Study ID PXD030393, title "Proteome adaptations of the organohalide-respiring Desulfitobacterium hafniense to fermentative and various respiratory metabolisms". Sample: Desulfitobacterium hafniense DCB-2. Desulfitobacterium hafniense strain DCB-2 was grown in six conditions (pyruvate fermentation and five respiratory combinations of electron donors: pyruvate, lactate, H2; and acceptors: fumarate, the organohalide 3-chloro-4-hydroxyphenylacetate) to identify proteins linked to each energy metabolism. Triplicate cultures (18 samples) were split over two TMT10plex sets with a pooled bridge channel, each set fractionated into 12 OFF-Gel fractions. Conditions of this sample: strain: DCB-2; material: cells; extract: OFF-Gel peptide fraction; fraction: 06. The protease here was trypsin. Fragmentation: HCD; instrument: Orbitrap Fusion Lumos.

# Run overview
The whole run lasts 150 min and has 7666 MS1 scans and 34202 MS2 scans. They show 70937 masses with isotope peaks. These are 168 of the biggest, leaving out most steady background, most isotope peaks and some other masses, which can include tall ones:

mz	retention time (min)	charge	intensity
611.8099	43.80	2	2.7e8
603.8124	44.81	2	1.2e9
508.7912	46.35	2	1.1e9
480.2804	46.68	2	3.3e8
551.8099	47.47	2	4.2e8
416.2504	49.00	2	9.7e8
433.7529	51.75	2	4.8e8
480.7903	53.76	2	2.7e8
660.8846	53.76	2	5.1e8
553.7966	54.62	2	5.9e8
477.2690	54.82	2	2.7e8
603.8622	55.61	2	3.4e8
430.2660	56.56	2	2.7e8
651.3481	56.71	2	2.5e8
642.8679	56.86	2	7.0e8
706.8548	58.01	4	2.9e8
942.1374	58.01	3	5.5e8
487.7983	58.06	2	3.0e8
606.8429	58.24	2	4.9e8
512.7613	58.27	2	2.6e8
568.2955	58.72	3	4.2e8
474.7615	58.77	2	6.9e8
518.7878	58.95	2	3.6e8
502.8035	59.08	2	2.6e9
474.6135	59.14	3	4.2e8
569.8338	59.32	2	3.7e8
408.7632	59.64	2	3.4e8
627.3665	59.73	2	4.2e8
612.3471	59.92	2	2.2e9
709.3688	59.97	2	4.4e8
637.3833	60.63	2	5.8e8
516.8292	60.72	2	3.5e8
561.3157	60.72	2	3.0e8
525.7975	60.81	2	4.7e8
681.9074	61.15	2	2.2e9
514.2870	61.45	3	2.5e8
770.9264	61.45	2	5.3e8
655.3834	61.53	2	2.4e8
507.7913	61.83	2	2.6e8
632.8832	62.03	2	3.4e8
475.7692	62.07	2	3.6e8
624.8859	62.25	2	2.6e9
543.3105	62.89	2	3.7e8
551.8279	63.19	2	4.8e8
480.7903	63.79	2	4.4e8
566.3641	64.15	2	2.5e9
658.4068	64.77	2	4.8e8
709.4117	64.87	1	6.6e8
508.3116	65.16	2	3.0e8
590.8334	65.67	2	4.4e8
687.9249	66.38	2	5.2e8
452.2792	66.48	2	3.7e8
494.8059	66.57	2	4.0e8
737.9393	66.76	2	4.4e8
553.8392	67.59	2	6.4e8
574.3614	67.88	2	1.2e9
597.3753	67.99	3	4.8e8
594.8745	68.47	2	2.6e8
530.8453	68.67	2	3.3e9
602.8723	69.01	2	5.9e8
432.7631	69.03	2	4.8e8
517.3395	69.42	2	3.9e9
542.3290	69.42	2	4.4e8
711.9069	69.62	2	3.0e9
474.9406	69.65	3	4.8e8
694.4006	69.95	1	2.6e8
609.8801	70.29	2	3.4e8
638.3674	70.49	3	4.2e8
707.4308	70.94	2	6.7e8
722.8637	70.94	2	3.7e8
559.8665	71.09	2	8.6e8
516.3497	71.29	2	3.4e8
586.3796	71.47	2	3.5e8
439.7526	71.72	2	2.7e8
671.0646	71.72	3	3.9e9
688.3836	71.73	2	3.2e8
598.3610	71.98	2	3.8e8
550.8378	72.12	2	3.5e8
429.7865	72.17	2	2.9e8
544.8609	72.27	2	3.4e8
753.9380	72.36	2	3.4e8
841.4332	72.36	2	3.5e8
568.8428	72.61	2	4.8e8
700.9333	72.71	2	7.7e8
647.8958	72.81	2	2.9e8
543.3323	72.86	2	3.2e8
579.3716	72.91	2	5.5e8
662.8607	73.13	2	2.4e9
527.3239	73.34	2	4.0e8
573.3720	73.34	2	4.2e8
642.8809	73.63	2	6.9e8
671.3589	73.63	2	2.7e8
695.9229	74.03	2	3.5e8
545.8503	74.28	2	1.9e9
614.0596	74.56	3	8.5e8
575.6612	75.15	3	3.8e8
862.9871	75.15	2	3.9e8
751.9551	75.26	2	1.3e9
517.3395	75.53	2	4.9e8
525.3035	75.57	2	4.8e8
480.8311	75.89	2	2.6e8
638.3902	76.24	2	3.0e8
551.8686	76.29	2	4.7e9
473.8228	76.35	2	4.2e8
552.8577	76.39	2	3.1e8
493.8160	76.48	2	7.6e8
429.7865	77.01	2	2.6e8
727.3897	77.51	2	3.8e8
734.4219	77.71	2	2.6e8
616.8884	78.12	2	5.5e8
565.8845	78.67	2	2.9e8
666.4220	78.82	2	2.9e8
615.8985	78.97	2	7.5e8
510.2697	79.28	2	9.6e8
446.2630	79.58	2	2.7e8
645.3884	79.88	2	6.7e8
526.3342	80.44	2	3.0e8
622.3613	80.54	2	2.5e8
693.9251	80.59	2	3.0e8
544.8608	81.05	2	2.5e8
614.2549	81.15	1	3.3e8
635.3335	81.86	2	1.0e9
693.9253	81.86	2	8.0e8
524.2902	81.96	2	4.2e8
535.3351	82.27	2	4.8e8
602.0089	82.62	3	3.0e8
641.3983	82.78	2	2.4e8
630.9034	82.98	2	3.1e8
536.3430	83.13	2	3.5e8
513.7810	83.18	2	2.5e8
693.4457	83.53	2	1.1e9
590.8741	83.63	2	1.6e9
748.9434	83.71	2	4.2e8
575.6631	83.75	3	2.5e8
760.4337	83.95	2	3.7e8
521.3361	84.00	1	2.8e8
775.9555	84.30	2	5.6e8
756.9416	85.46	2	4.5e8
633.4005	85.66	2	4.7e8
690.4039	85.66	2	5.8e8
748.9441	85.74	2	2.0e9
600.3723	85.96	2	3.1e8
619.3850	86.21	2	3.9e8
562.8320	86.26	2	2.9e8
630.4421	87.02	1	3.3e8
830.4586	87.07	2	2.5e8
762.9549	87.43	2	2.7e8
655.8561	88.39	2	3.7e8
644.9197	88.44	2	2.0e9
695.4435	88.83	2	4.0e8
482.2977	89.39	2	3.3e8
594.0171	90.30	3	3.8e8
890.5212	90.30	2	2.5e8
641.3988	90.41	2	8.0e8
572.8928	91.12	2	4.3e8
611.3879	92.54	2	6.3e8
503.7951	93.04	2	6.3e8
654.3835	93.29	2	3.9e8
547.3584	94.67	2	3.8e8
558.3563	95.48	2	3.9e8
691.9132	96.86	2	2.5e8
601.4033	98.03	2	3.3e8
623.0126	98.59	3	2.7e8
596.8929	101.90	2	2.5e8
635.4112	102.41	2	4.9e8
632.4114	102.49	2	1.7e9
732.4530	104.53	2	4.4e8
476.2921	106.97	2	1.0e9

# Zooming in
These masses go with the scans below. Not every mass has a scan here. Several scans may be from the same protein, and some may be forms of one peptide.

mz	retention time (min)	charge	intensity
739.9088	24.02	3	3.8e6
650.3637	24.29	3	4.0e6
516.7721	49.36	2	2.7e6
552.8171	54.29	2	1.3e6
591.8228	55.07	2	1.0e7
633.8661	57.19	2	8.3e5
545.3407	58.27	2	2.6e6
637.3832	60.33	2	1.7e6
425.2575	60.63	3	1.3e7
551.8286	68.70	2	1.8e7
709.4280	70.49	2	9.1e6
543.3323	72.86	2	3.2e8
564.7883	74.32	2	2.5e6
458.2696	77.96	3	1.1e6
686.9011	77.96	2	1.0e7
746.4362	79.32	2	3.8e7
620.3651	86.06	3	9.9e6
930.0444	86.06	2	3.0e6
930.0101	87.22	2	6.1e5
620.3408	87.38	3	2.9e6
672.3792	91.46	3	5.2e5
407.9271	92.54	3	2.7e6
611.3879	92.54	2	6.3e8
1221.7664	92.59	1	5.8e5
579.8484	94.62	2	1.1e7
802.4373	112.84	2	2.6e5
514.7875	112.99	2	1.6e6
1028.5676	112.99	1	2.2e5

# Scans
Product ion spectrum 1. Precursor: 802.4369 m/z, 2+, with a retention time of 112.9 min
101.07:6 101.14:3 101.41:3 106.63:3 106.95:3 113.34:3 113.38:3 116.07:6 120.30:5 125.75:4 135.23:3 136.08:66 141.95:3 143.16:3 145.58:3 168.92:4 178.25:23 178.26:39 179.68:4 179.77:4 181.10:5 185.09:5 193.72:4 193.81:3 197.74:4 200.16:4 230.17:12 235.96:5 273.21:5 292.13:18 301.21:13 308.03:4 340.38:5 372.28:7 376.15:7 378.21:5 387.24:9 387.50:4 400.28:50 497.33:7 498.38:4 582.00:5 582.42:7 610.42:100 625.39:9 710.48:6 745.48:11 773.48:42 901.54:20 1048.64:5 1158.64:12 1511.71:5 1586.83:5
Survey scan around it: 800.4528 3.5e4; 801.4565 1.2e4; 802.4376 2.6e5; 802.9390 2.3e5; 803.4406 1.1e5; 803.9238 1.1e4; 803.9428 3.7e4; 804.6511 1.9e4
Possible peptides:
#1 [+229.1629]-AVPIYQTSSYVF [99%]
Protein: O-acetylhomoserine/O-acetylserine sulfhydrylase (Dhaf_1146, B8G0Z0)
Assigned peaks:
b4	610.42
immonium Y	136.08
b2	400.28
b5	773.48
b6	901.54
internal YQ	292.13
b1	301.21
b9-H2O	1158.64
tag ion	230.17
a5	745.48
b3	497.33
a4	582.42
a2	372.28
immonium Q	101.07
a1	273.21

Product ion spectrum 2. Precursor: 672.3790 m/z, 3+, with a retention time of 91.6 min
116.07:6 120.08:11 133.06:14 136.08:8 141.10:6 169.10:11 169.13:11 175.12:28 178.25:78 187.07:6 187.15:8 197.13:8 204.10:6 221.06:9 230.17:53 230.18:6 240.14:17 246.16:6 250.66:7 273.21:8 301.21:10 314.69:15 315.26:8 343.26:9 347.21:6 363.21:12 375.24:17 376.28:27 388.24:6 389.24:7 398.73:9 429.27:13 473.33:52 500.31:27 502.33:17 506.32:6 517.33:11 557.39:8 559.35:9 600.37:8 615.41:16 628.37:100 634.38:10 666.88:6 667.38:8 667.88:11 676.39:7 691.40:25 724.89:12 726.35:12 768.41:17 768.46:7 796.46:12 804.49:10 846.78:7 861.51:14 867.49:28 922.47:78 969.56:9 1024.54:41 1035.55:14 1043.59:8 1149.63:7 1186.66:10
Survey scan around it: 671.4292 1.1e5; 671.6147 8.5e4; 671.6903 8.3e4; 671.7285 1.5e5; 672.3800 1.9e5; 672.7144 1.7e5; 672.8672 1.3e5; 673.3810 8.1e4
Possible peptides:
#1 [+229.1629]-AGAAQPAAILPVYSETAR [99%]
Protein: ATP-dependent DNA helicase RecG (Dhaf_3834, B8FS62)
Assigned peaks:
b5	628.37
y8	922.47
tag ion	230.17
y1	175.12
b8	867.49
b4	500.31
internal PAA	240.14
y9	1035.55
b3	429.27
b7	796.46
y6	726.35
b1	301.21
a5	600.37
a1	273.21
immonium Y	136.08
a7	768.46
y2	246.16
y3	347.21

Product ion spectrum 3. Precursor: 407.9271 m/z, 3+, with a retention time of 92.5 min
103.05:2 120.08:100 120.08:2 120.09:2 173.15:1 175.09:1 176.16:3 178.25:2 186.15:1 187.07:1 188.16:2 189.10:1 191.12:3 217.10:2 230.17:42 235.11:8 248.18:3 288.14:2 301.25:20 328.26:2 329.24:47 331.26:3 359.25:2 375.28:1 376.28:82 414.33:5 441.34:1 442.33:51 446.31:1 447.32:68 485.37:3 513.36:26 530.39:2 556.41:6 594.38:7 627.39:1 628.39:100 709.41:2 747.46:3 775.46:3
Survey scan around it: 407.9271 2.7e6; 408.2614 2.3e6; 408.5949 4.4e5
Possible peptides:
#1 [+229.1629]-VLADFAK[+229.1629] [99%]
Protein: Large ribosomal subunit protein uL10 (rplJ, B8G1V2)
Assigned peaks:
b4	628.39
immonium F	120.08
y1	376.28
y2	447.32
b2	442.33
b1	329.24
tag ion	230.17
b3	513.36
a1	301.25
y3	594.38
a2	414.33
a5	747.46
a3	485.37
b5	775.46
y1-NH3	359.25
y4	709.41
internal AD	187.07

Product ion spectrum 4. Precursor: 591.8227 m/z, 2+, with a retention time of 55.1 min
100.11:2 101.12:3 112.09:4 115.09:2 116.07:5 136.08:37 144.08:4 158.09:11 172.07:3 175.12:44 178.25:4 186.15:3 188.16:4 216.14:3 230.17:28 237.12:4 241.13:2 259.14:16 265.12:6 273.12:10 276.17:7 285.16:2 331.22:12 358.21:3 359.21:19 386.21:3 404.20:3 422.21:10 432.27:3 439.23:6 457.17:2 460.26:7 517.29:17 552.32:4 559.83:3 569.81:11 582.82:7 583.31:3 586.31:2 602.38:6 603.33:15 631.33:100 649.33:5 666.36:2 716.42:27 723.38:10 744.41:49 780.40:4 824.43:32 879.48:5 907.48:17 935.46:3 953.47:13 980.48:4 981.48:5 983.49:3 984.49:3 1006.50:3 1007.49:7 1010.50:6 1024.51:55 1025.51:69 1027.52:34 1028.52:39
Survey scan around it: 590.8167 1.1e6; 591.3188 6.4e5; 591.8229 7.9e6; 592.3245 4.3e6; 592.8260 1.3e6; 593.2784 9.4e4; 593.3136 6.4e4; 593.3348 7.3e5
Possible peptides:
#1 [+229.1629]-ETGNIYTR [99%]
Protein: O-acetylhomoserine/O-acetylserine sulfhydrylase (Dhaf_1146, B8G0Z0)
Assigned peaks:
b4	631.33
b5	744.41
y1	175.12
immonium Y	136.08
y7	824.43
tag ion	230.17
a5	716.42
b1	359.21
b3	517.29
b6	907.48
y2-NH3	259.14
a4	603.33
a1	331.22
y1-NH3	158.09
y6	723.38
y3-NH3	422.21
internal TGN	273.12
b2	460.26
p-H2O++	582.82
y2	276.17
internal YT	265.12
y3	439.23
y5-NH3	649.33
a6	879.48
y4	552.32
internal YT-CO	237.12
internal GN-CO	144.08
immonium R-NH3	112.09
a2	432.27
internal TGNI	386.21
internal GN	172.07
p-NH3++	583.31
y5	666.36
internal GNI	285.16

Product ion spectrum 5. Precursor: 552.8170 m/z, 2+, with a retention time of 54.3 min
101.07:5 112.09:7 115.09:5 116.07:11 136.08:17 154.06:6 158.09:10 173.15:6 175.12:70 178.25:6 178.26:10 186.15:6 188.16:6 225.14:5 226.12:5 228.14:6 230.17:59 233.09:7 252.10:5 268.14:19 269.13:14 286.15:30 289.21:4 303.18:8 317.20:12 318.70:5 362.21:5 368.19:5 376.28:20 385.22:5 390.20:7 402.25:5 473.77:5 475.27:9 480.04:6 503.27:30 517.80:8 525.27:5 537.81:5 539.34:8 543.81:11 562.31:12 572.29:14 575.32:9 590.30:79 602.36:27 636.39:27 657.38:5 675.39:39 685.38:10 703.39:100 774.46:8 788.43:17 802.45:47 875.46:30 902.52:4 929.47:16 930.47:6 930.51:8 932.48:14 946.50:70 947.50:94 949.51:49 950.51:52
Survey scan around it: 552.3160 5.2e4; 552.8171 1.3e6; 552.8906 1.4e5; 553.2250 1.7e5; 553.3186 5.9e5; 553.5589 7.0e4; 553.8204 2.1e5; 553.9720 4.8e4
Possible peptides:
#1 [+229.1629]-SGESLVQR [99%]
Protein: ATP-dependent DNA helicase RecG (Dhaf_3834, B8FS62)
Assigned peaks:
b5	703.39
b4	590.30
y1	175.12
tag ion	230.17
b6	802.45
a5	675.39
b3	503.27
y2-NH3	286.15
y5	602.36
y7	788.43
b4-H2O	572.29
a4	562.31
b1	317.20
p-H2O++	543.81
b5-H2O	685.38
y1-NH3	158.09
a3	475.27
y2	303.18
b7	930.51
a6	774.46
immonium R-NH3	112.09
internal VQ	228.14
y3	402.25
immonium Q	101.07
y3-NH3	385.22
a7	902.52
a1	289.21

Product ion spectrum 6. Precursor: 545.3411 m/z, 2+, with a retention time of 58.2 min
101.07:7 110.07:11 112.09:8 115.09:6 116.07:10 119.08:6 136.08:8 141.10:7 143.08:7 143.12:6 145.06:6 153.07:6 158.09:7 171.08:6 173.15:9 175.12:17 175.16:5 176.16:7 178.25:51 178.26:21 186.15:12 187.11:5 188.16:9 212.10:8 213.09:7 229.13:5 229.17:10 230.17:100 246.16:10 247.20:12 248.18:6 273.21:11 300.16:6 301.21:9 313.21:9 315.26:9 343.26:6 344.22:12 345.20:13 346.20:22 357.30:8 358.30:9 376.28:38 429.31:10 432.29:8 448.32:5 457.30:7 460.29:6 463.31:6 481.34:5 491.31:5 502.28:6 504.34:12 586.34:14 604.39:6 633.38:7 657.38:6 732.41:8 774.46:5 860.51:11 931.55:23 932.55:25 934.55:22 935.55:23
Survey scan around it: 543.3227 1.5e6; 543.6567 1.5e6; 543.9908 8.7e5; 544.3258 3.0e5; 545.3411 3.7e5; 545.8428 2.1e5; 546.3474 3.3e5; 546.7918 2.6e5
Possible peptides:
#1 [+229.1629]-GGIEAGK[+229.1629] [90%]
Protein: O-acetylhomoserine/O-acetylserine sulfhydrylase (Dhaf_1146, B8G0Z0)
Assigned peaks:
tag ion	230.17
y1	376.28
b4	586.34
b2	344.22
y3	504.34
a3	429.31
b3	457.30
y4	633.38
b5	657.38

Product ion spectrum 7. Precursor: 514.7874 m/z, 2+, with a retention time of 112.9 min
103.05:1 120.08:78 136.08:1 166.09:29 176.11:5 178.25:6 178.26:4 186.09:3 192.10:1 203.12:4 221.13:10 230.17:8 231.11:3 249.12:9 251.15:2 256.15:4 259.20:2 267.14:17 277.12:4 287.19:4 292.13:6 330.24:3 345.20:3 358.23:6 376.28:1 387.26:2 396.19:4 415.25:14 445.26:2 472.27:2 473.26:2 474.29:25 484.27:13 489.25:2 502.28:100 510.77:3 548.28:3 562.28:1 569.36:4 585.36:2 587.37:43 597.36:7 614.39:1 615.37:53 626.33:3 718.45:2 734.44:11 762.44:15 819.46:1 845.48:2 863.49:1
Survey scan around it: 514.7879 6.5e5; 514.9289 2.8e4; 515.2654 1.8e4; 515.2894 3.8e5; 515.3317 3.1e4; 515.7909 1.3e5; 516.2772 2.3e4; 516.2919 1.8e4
Possible peptides:
#1 [+229.1629]-GAGSIFTF [99%]
Protein: O-acetylhomoserine/O-acetylserine sulfhydrylase (Dhaf_1146, B8G0Z0)
Assigned peaks:
b4	502.28
immonium F	120.08
b5	615.37
a5	587.37
y1	166.09
a4	474.29
y2	267.14
b6	762.44
b3	415.25
b4-H2O	484.27
a6	734.44
y2-H2O	249.12
tag ion	230.17
b5-H2O	597.36
b2	358.23
y3-H2O	396.19
b1	287.19
a2	330.24
a3	387.26
b7-H2O	845.48
a1	259.20
b7	863.49

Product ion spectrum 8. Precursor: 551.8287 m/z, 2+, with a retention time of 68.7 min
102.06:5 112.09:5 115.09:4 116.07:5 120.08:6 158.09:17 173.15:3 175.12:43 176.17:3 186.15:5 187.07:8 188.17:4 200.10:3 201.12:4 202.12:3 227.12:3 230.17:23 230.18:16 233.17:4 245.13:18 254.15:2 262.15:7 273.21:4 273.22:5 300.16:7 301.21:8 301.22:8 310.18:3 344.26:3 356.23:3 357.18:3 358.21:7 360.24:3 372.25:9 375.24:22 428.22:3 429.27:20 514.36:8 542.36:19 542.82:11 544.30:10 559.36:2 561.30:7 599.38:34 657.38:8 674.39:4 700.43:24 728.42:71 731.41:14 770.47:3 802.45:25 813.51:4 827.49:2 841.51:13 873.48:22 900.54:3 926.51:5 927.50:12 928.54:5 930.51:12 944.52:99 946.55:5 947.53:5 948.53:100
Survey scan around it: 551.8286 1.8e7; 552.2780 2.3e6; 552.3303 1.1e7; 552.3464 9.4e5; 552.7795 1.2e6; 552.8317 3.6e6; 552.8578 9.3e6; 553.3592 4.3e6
Possible peptides:
#1 [+229.1629]-GAGELLGTR [65%]
#2 [+229.1629]-AGGELLGTR [20%]
Protein: ATP-dependent DNA helicase RecG (Dhaf_3834, B8FS62), if the peptide is right
Assigned peaks (best match):
y1	175.12
tag ion	230.17
y1-NH3	158.09
p-H2O++	542.82
b4	544.30
b5	657.38
immonium E	102.06
b8	928.54
immonium R-NH3	112.09
a8	900.54
b6	770.47
b7	827.49
y5	559.36

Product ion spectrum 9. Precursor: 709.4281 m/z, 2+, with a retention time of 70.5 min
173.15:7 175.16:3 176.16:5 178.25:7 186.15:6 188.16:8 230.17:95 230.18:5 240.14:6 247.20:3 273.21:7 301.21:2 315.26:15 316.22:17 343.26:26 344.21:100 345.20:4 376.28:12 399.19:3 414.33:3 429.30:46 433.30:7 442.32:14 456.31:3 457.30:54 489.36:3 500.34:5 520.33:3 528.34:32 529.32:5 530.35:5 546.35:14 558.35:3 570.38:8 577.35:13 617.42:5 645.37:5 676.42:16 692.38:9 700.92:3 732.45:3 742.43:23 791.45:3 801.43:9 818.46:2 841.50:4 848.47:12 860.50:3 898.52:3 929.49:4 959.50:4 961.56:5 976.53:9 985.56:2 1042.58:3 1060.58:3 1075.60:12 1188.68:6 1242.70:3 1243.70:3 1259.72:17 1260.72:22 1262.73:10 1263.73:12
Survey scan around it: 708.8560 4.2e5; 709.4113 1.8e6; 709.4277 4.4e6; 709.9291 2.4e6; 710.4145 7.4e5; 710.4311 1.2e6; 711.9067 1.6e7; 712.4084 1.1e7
Possible peptides:
#1 [+229.1629]-LVQGDVGSGK[+229.1629] [99%]
Protein: ATP-dependent DNA helicase RecG (Dhaf_3834, B8FS62)
Assigned peaks:
tag ion	230.17
b1	343.26
b5	742.43
y5	676.42
a1	315.26
b2	442.32
y4	577.35
y9	1075.60
y7	848.47
y1	376.28
y8	976.53
b3	570.38
y2	433.30
y8-NH3	959.50
b6	841.50
b9	1042.58
y3	520.33
b7	898.52
a2	414.33
y6	791.45
p-NH3++	700.92
b8	985.56

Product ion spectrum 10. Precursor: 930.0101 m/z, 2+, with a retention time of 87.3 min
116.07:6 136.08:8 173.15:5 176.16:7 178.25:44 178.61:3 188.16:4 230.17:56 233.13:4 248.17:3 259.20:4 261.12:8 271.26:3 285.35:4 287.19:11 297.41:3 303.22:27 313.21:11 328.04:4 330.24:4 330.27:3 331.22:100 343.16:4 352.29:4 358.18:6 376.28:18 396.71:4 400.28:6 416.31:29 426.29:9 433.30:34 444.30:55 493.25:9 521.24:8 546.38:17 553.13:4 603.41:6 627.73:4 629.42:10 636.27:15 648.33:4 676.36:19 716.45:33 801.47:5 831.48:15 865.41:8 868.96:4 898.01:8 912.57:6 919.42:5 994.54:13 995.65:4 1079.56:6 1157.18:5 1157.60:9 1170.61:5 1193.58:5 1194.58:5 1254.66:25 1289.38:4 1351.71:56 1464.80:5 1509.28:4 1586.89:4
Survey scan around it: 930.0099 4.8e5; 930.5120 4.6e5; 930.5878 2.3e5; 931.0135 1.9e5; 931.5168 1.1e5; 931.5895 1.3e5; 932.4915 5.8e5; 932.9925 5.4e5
Possible peptides:
#1 [+229.1629]-TIPPYYDSM[+15.9949]IGK[+229.1629] [99%]
Protein: Biotin carboxylase (Dhaf_3507, B8FQ64)
Assigned peaks:
b1	331.22
y10-CH4SO	1351.71
tag ion	230.17
b2	444.30
y2	433.30
y5-CH4SO	716.45
a2	416.31
a1	303.22
y9-CH4SO	1254.66
y1	376.28
y3	546.38
internal PPYYD	636.27
y6-CH4SO	831.48
y7-CH4SO	994.54
y4-CH4SO	629.42
b2-H2O	426.29
y8-CH4SO	1157.60
p-CH4SO++	898.01
immonium Y	136.08
internal PPYY	521.24
internal PPY	358.18
b7	1079.56
b5	801.47
y11-CH4SO	1464.80

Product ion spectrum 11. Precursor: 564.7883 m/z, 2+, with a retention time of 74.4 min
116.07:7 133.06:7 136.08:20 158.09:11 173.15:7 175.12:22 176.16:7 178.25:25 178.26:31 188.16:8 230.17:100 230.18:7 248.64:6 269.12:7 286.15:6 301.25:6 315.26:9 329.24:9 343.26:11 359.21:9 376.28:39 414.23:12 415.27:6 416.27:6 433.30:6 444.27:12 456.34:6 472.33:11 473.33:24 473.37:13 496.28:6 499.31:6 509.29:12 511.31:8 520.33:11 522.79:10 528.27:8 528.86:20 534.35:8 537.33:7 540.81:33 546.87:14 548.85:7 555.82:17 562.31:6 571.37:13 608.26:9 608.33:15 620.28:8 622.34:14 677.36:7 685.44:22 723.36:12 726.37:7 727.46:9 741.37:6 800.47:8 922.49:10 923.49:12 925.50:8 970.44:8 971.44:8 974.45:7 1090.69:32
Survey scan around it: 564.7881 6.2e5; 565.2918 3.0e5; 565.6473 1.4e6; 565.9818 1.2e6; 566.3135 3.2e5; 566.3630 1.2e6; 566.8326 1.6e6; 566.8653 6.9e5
Possible peptides:
#1 [+229.1629]-FDW[+3.9949]AGSGR [30%]
Protein: O-acetylhomoserine/O-acetylserine sulfhydrylase (Dhaf_1146, B8G0Z0), if the peptide is right
Assigned peaks:
tag ion	230.17
y1	175.12
y1-NH3	158.09
y6-NH3	620.28

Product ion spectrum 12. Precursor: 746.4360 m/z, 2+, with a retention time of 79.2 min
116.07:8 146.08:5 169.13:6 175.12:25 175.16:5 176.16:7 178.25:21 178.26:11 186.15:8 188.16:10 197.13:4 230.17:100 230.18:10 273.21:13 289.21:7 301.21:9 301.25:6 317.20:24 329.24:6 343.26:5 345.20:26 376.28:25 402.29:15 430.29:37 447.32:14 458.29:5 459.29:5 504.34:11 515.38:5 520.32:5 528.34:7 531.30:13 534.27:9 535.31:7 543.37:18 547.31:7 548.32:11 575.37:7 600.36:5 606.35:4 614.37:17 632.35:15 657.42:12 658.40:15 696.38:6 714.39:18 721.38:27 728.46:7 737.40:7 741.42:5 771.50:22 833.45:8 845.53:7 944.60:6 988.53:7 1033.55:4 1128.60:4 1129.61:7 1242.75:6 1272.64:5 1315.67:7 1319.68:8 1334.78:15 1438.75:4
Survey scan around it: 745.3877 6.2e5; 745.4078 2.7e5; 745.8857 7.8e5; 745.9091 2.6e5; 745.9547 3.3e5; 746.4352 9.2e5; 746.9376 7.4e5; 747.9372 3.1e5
Possible peptides:
#1 [+229.1629]-AFSADPVAGAK[+229.1629] [99%]
Protein: Large ribosomal subunit protein uL10 (rplJ, B8G1V2)
Assigned peaks:
tag ion	230.17
y2-NH3	430.29
b5	721.38
y1	376.28
y6	771.50
y2	447.32
a1	273.21
y5-NH3	657.42
y3	504.34
b1	301.21
y4	575.37
b8	988.53
b3	535.31
b4	606.35

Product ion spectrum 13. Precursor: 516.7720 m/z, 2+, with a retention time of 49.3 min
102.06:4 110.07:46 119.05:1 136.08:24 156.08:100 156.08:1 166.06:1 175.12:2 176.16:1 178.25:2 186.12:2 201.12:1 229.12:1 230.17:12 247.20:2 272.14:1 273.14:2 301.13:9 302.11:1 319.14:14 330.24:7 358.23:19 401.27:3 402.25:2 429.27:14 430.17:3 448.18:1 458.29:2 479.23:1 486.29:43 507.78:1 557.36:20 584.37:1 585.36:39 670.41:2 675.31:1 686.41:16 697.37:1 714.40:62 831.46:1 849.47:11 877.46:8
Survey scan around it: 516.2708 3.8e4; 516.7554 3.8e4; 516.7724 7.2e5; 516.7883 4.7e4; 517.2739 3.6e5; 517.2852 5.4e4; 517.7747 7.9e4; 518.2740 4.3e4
Possible peptides:
#1 [+229.1629]-QAGVEYH [99%]
Protein: Large ribosomal subunit protein uL10 (rplJ, B8G1V2)
Assigned peaks:
y1	156.08
b5	714.40
immonium H	110.07
b3	486.29
b4	585.36
immonium Y	136.08
a4	557.36
b1	358.23
a5	686.41
b2	429.27
y2	319.14
tag ion	230.17
a6	849.47
y2-H2O	301.13
b6	877.46
a1	330.24
immonium E	102.06
a2	401.27
y3-H2O	430.17
a3	458.29
y3	448.18
y6	675.31
b5-NH3	697.37
internal VE-CO	201.12
internal VE	229.12

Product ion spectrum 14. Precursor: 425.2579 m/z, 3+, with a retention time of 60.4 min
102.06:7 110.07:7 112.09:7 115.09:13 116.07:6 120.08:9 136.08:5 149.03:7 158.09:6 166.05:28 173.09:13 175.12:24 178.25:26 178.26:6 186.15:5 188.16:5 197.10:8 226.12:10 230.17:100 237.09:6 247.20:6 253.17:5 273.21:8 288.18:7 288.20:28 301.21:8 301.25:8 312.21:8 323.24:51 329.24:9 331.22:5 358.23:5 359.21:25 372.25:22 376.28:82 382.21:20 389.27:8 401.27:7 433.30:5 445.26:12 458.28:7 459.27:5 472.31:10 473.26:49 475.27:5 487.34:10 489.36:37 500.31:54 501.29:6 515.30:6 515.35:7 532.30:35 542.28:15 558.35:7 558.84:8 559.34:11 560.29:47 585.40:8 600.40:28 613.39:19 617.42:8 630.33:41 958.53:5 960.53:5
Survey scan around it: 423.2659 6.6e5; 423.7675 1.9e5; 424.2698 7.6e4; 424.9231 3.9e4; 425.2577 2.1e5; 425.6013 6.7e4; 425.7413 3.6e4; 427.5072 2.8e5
Possible peptides:
#1 [+229.1629]-ENSPQLK[+229.1629] [99%]
Protein: ATP-dependent DNA helicase RecG (Dhaf_3834, B8FS62)
Assigned peaks:
tag ion	230.17
y1	376.28
b2	473.26
b3	560.29
y2	489.36
a3	532.30
y3-NH3	600.40
b1	359.21
b3-H2O	542.28
a2	445.26
y3	617.42
y6++	458.28
immonium E	102.06
a1	331.22

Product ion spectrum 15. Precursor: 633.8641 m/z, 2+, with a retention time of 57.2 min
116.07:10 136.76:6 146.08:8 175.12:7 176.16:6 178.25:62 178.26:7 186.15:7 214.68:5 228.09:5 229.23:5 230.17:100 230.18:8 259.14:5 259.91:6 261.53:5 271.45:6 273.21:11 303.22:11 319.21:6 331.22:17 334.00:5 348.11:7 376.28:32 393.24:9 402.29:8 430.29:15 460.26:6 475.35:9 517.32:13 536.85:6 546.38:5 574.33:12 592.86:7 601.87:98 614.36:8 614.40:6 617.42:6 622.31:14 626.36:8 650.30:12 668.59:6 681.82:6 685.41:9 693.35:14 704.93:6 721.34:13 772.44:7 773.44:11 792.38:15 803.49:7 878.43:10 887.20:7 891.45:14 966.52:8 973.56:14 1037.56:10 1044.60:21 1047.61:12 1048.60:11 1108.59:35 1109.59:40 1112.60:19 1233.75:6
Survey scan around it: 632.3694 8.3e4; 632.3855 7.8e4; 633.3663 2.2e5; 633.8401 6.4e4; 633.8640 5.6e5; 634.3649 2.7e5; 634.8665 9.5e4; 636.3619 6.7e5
Possible peptides:
#1 [+229.1629]-AM[+31.9898]GEAAVK[+229.1629] [90%]
Protein: Biotin carboxylase (Dhaf_3507, B8FQ64)
Assigned peaks:
tag ion	230.17
y1	376.28
b6	792.38
b7	891.45
a5	693.35
a4	622.31
b5	721.34
b4	650.30
a1	273.21
y2	475.35
y7	966.52
y6	803.49
y4	617.42
y3	546.38

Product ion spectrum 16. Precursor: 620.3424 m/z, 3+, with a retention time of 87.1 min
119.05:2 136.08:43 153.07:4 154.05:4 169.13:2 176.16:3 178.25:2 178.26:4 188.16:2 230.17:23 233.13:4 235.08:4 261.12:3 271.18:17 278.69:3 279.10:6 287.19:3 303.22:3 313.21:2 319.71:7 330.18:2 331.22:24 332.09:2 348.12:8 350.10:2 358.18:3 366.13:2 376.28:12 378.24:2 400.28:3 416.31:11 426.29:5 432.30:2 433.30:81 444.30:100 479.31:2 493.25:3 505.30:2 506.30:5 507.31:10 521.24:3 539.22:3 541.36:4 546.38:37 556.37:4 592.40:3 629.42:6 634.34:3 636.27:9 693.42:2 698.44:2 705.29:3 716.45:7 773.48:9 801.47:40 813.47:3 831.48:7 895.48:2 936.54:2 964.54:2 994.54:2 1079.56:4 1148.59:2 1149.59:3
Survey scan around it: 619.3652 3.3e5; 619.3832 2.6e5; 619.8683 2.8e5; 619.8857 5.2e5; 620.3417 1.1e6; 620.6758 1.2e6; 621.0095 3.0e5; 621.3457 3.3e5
The same neutral mass as scan 10, at another charge and at about the same time. The peaks in common include that scan's b1, b2, b5, b7, y1, y2 and y3.
Possible peptides:
#1 [+229.1629]-TIPPYYDSM[+15.9949]IGK[+229.1629] [99%]
Protein: Biotin carboxylase (Dhaf_3507, B8FQ64)
Assigned peaks:
b2	444.30
y2	433.30
immonium Y	136.08
b5	801.47
y3	546.38
b1	331.22
tag ion	230.17
y1	376.28
a2	416.31
a5	773.48
internal PPYYD	636.27
internal YDS-H2O	348.12
y6-CH4SO	831.48
y5-CH4SO	716.45
y4-CH4SO	629.42
internal YD	279.10
b2-H2O	426.29
b3	541.36
internal SM[+15.9949]	235.08
internal PY-CO	233.13
b7	1079.56
internal PPY	358.18
internal PYYD	539.22
a1	303.22
internal PPYY	521.24
internal PY	261.12
b8-H2O iso1	1149.59
b8-H2O	1148.59
internal DSM[+15.9949]	350.10
b6	964.54
y7-CH4SO	994.54
internal YDS	366.13
internal DSM[+15.9949]-H2O	332.09
y6	895.48
y4	693.42
a6	936.54

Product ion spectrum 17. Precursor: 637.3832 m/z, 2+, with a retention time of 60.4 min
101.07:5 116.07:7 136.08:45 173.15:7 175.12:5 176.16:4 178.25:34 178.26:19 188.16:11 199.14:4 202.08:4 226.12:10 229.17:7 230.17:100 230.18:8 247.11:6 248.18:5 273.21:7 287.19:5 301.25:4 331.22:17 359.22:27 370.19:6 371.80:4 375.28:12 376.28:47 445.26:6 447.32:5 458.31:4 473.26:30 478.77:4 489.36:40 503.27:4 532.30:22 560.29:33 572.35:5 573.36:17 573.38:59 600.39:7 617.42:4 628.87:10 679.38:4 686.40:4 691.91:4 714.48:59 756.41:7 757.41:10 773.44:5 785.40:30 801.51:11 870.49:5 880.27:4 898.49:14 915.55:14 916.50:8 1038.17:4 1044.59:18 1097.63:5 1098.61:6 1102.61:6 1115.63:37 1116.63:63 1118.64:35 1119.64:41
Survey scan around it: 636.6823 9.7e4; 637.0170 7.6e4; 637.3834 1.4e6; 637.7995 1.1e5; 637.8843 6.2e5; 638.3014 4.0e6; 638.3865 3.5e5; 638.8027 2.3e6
Same neutral mass as scan 14, at another charge and at about the same time. Recurring here: that scan's b1, b2, b3, y1, y2 and y3.
Possible peptides:
#1 [+229.1629]-ENSPQLK[+229.1629] [99%]
Protein: ATP-dependent DNA helicase RecG (Dhaf_3834, B8FS62)
Assigned peaks:
tag ion	230.17
y4	714.48
y1	376.28
y2	489.36
b3	560.29
b2	473.26
b5	785.40
b1	359.22
a3	532.30
a1	331.22
b6	898.49
y6	915.55
y5	801.51
p-NH3++	628.87
a5	757.41
y3-NH3	600.39
a2	445.26
immonium Q	101.07
a6	870.49
y3	617.42

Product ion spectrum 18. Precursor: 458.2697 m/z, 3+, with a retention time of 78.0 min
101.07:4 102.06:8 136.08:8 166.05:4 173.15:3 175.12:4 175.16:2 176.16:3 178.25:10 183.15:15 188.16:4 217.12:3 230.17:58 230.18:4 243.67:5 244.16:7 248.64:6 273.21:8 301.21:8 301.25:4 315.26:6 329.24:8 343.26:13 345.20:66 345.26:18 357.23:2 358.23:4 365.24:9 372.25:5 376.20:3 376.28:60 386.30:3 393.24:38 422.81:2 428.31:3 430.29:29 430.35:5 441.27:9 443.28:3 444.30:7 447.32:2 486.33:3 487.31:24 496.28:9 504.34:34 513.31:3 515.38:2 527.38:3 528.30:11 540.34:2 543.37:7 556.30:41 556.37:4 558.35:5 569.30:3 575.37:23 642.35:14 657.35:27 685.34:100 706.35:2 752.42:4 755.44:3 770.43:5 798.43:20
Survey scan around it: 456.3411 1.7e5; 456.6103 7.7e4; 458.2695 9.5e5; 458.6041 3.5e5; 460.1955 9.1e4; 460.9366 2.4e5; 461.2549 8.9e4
Possible peptides:
#1 [+229.1629]-YYELAQK[+229.1629] [98%]
Protein: O-acetylhomoserine/O-acetylserine sulfhydrylase (Dhaf_1146, B8G0Z0)
Assigned peaks:
b3	685.34
y1	376.28
tag ion	230.17
b2	556.30
b1	393.24
y2	504.34
a3	657.35
y2-NH3	487.31
y3	575.37
b4	798.43
a2	528.30
a1	365.24
immonium Y	136.08
immonium E	102.06
y2-NH3++	244.16
y3-NH3	558.35
a4	770.43
immonium Q	101.07
y2-H2O	486.33

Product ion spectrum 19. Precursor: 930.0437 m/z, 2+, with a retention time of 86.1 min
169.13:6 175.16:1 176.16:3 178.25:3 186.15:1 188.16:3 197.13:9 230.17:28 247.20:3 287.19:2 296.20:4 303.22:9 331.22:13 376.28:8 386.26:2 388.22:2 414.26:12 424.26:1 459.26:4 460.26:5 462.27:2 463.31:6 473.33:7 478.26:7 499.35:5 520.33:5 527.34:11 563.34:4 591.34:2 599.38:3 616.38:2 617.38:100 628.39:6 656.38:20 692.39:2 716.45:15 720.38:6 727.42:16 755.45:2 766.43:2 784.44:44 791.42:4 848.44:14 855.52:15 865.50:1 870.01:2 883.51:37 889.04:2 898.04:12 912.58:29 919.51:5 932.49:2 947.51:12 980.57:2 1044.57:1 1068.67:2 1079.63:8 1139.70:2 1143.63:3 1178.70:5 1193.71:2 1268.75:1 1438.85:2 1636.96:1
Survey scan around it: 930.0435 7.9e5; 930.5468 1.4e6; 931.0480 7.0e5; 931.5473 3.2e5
Possible peptides:
#1 [+229.1629]-TM[+15.9949]IEAGVPVVPGSK[+229.1629] [99%]
Protein: Biotin carboxylase (Dhaf_3507, B8FQ64)
Assigned peaks:
y4	617.38
b6-CH4SO	784.44
b7-CH4SO	883.51
y7	912.58
tag ion	230.17
b4-CH4SO	656.38
b5-CH4SO	727.42
y5	716.45
b6	848.44
b1	331.22
b2-CH4SO	414.26
p-CH4SO++	898.04
b7	947.51
b3-CH4SO	527.34
a1	303.22
internal VP	197.13
b9-CH4SO	1079.63
y1	376.28
b2	478.26
internal VP-CO	169.13
b4	720.38
y2	463.31
y3	520.33
a7	919.51
b10-CH4SO	1178.70
internal VPV	296.20
b5	791.42
a3	563.34
y4-H2O	599.38
b9	1143.63
b3	591.34
y10	1139.70
y9	1068.67
b8-CH4SO	980.57
a4	692.39
b8	1044.57
y11	1268.75

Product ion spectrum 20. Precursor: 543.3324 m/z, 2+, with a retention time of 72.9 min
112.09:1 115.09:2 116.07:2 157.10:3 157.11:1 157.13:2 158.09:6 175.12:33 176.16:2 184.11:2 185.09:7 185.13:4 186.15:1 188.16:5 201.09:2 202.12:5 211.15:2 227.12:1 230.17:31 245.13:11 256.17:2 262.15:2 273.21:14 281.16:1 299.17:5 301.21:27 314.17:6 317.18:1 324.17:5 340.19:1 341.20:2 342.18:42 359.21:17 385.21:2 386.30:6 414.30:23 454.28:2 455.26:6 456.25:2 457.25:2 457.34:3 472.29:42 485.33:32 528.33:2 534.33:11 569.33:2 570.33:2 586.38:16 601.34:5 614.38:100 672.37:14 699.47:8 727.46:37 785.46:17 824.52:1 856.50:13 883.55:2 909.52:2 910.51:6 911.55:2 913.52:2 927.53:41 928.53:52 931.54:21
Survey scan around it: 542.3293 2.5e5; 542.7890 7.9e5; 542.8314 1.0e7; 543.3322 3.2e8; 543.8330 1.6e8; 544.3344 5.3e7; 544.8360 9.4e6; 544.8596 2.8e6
Possible peptides:
#1 [+229.1629]-ALAELPSR [99%]
Protein: Large ribosomal subunit protein uL10 (rplJ, B8G1V2)
Assigned peaks:
b4	614.38
y3-NH3	342.18
y4	472.29
b5	727.46
y1	175.12
b3	485.33
tag ion	230.17
b1	301.21
b2	414.30
y7	785.46
y3	359.21
a4	586.38
y6	672.37
a1	273.21
p-H2O++	534.33
y2-NH3	245.13
a5	699.47
internal PS	185.09
y1-NH3	158.09
internal LAE	314.17
y4-NH3	455.26
a2	386.30
y5	601.34
internal LA	185.13
internal PS-CO	157.10
a3	457.34
y4-H2O	454.28
internal AE	201.09
internal LP	211.15
y2	262.15
y3-H2O	341.20
b7	911.55
internal LA-CO	157.13
a7	883.55
internal ELP	340.19
b6	824.52
y1-H2O	157.11
immonium R-NH3	112.09

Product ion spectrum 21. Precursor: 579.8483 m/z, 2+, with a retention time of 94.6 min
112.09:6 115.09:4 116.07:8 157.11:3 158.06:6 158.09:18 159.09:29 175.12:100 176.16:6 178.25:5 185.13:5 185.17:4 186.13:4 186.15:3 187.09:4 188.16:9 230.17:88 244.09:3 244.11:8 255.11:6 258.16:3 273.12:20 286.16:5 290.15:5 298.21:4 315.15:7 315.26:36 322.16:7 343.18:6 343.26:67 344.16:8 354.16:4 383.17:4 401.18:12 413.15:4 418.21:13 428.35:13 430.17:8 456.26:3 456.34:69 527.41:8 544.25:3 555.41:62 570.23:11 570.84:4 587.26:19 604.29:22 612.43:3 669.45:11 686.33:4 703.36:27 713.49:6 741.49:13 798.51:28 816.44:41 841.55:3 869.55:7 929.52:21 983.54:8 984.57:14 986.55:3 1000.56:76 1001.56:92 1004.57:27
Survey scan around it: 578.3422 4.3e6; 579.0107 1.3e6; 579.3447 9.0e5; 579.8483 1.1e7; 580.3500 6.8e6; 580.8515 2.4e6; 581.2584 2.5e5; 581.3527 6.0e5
Possible peptides:
#1 [+229.1629]-LIVWGADR [99%]
Protein: Biotin carboxylase (Dhaf_3507, B8FQ64)
Assigned peaks:
y1	175.12
tag ion	230.17
b2	456.34
b1	343.26
b3	555.41
y7	816.44
a1	315.26
immonium W	159.09
b5	798.51
y6	703.36
y5	604.29
y2-NH3	273.12
y5-NH3	587.26
y1-NH3	158.09
b7	984.57
y4	418.21
b4	741.49
a2	428.35
y4-NH3	401.18
internal WGAD	430.17
internal WG	244.11
a3	527.41
y3-NH3	344.16
b6	869.55
internal WGA	315.15
immonium R-NH3	112.09
a4	713.49
internal VWG	343.18
y2	290.15
internal VW	286.16
p-H2O++	570.84
y6-NH3	686.33
internal VW-CO	258.16
internal GAD	244.09
y1-H2O	157.11
a6	841.55
internal IVWG	456.26

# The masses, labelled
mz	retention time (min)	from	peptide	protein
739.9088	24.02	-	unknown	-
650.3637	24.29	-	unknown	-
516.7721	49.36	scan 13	[+229.1629]-QAGVEYH	rplJ
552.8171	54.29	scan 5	[+229.1629]-SGESLVQR	ATP-dependent DNA helicase RecG (B8FS62)
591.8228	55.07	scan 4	[+229.1629]-ETGNIYTR	O-acetylhomoserine/O-acetylserine sulfhydrylase (B8G0Z0)
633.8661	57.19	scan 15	[+229.1629]-AM[+31.9898]GEAAVK[+229.1629]	Biotin carboxylase (B8FQ64)
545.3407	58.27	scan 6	[+229.1629]-GGIEAGK[+229.1629]	O-acetylhomoserine/O-acetylserine sulfhydrylase (B8G0Z0)
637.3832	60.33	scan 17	[+229.1629]-ENSPQLK[+229.1629]	ATP-dependent DNA helicase RecG (B8FS62)
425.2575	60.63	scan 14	[+229.1629]-ENSPQLK[+229.1629]	ATP-dependent DNA helicase RecG (B8FS62)
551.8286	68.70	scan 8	[+229.1629]-GAGELLGTR (uncertain)	ATP-dependent DNA helicase RecG (B8FS62), if the peptide is right
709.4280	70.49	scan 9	[+229.1629]-LVQGDVGSGK[+229.1629]	ATP-dependent DNA helicase RecG (B8FS62)
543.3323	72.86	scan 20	[+229.1629]-ALAELPSR	rplJ
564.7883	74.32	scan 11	[+229.1629]-FDW[+3.9949]AGSGR (only a guess)	O-acetylhomoserine/O-acetylserine sulfhydrylase (B8G0Z0), if the peptide is right
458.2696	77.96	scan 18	[+229.1629]-YYELAQK[+229.1629]	O-acetylhomoserine/O-acetylserine sulfhydrylase (B8G0Z0)
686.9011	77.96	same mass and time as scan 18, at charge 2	[+229.1629]-YYELAQK[+229.1629]	O-acetylhomoserine/O-acetylserine sulfhydrylase (B8G0Z0)
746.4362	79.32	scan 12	[+229.1629]-AFSADPVAGAK[+229.1629]	rplJ
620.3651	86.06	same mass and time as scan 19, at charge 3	[+229.1629]-TM[+15.9949]IEAGVPVVPGSK[+229.1629]	Biotin carboxylase (B8FQ64)
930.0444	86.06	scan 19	[+229.1629]-TM[+15.9949]IEAGVPVVPGSK[+229.1629]	Biotin carboxylase (B8FQ64)
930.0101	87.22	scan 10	[+229.1629]-TIPPYYDSM[+15.9949]IGK[+229.1629]	Biotin carboxylase (B8FQ64)
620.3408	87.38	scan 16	[+229.1629]-TIPPYYDSM[+15.9949]IGK[+229.1629]	Biotin carboxylase (B8FQ64)
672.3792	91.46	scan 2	[+229.1629]-AGAAQPAAILPVYSETAR	ATP-dependent DNA helicase RecG (B8FS62)
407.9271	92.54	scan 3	[+229.1629]-VLADFAK[+229.1629]	rplJ
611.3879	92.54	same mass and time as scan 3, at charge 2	[+229.1629]-VLADFAK[+229.1629]	rplJ
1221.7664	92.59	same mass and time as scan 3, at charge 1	[+229.1629]-VLADFAK[+229.1629]	rplJ
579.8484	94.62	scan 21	[+229.1629]-LIVWGADR	Biotin carboxylase (B8FQ64)
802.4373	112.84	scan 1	[+229.1629]-AVPIYQTSSYVF	O-acetylhomoserine/O-acetylserine sulfhydrylase (B8G0Z0)
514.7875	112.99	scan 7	[+229.1629]-GAGSIFTF	O-acetylhomoserine/O-acetylserine sulfhydrylase (B8G0Z0)
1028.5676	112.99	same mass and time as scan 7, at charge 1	[+229.1629]-GAGSIFTF	O-acetylhomoserine/O-acetylserine sulfhydrylase (B8G0Z0)

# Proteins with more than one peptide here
- Scans 1, 4, 6, 7 and 18: 5 peptides of O-acetylhomoserine/O-acetylserine sulfhydrylase (Dhaf_1146, B8G0Z0). These scans cover residues 27-38, 52-59, 328-334, 339-346 and 350-356 of its 429 residues. Scan 11 may belong here too.
- Scans 2, 5, 9, 14 and 17: 4 peptides of ATP-dependent DNA helicase RecG (Dhaf_3834, B8FS62). These scans cover residues 268-285, 366-380 and 413-422 of its 805 residues. Scan 8 may belong here too.
- Scans 3, 12, 13 and 20: 4 peptides of Large ribosomal subunit protein uL10 (rplJ, B8G1V2). These scans cover residues 46-52, 82-99 and 123-130 of its 174 residues.
- Scans 10, 15, 16, 19 and 21: 4 peptides of Biotin carboxylase (Dhaf_3507, B8FQ64). These scans cover residues 122-135, 254-261 and 377-396 of its 448 residues.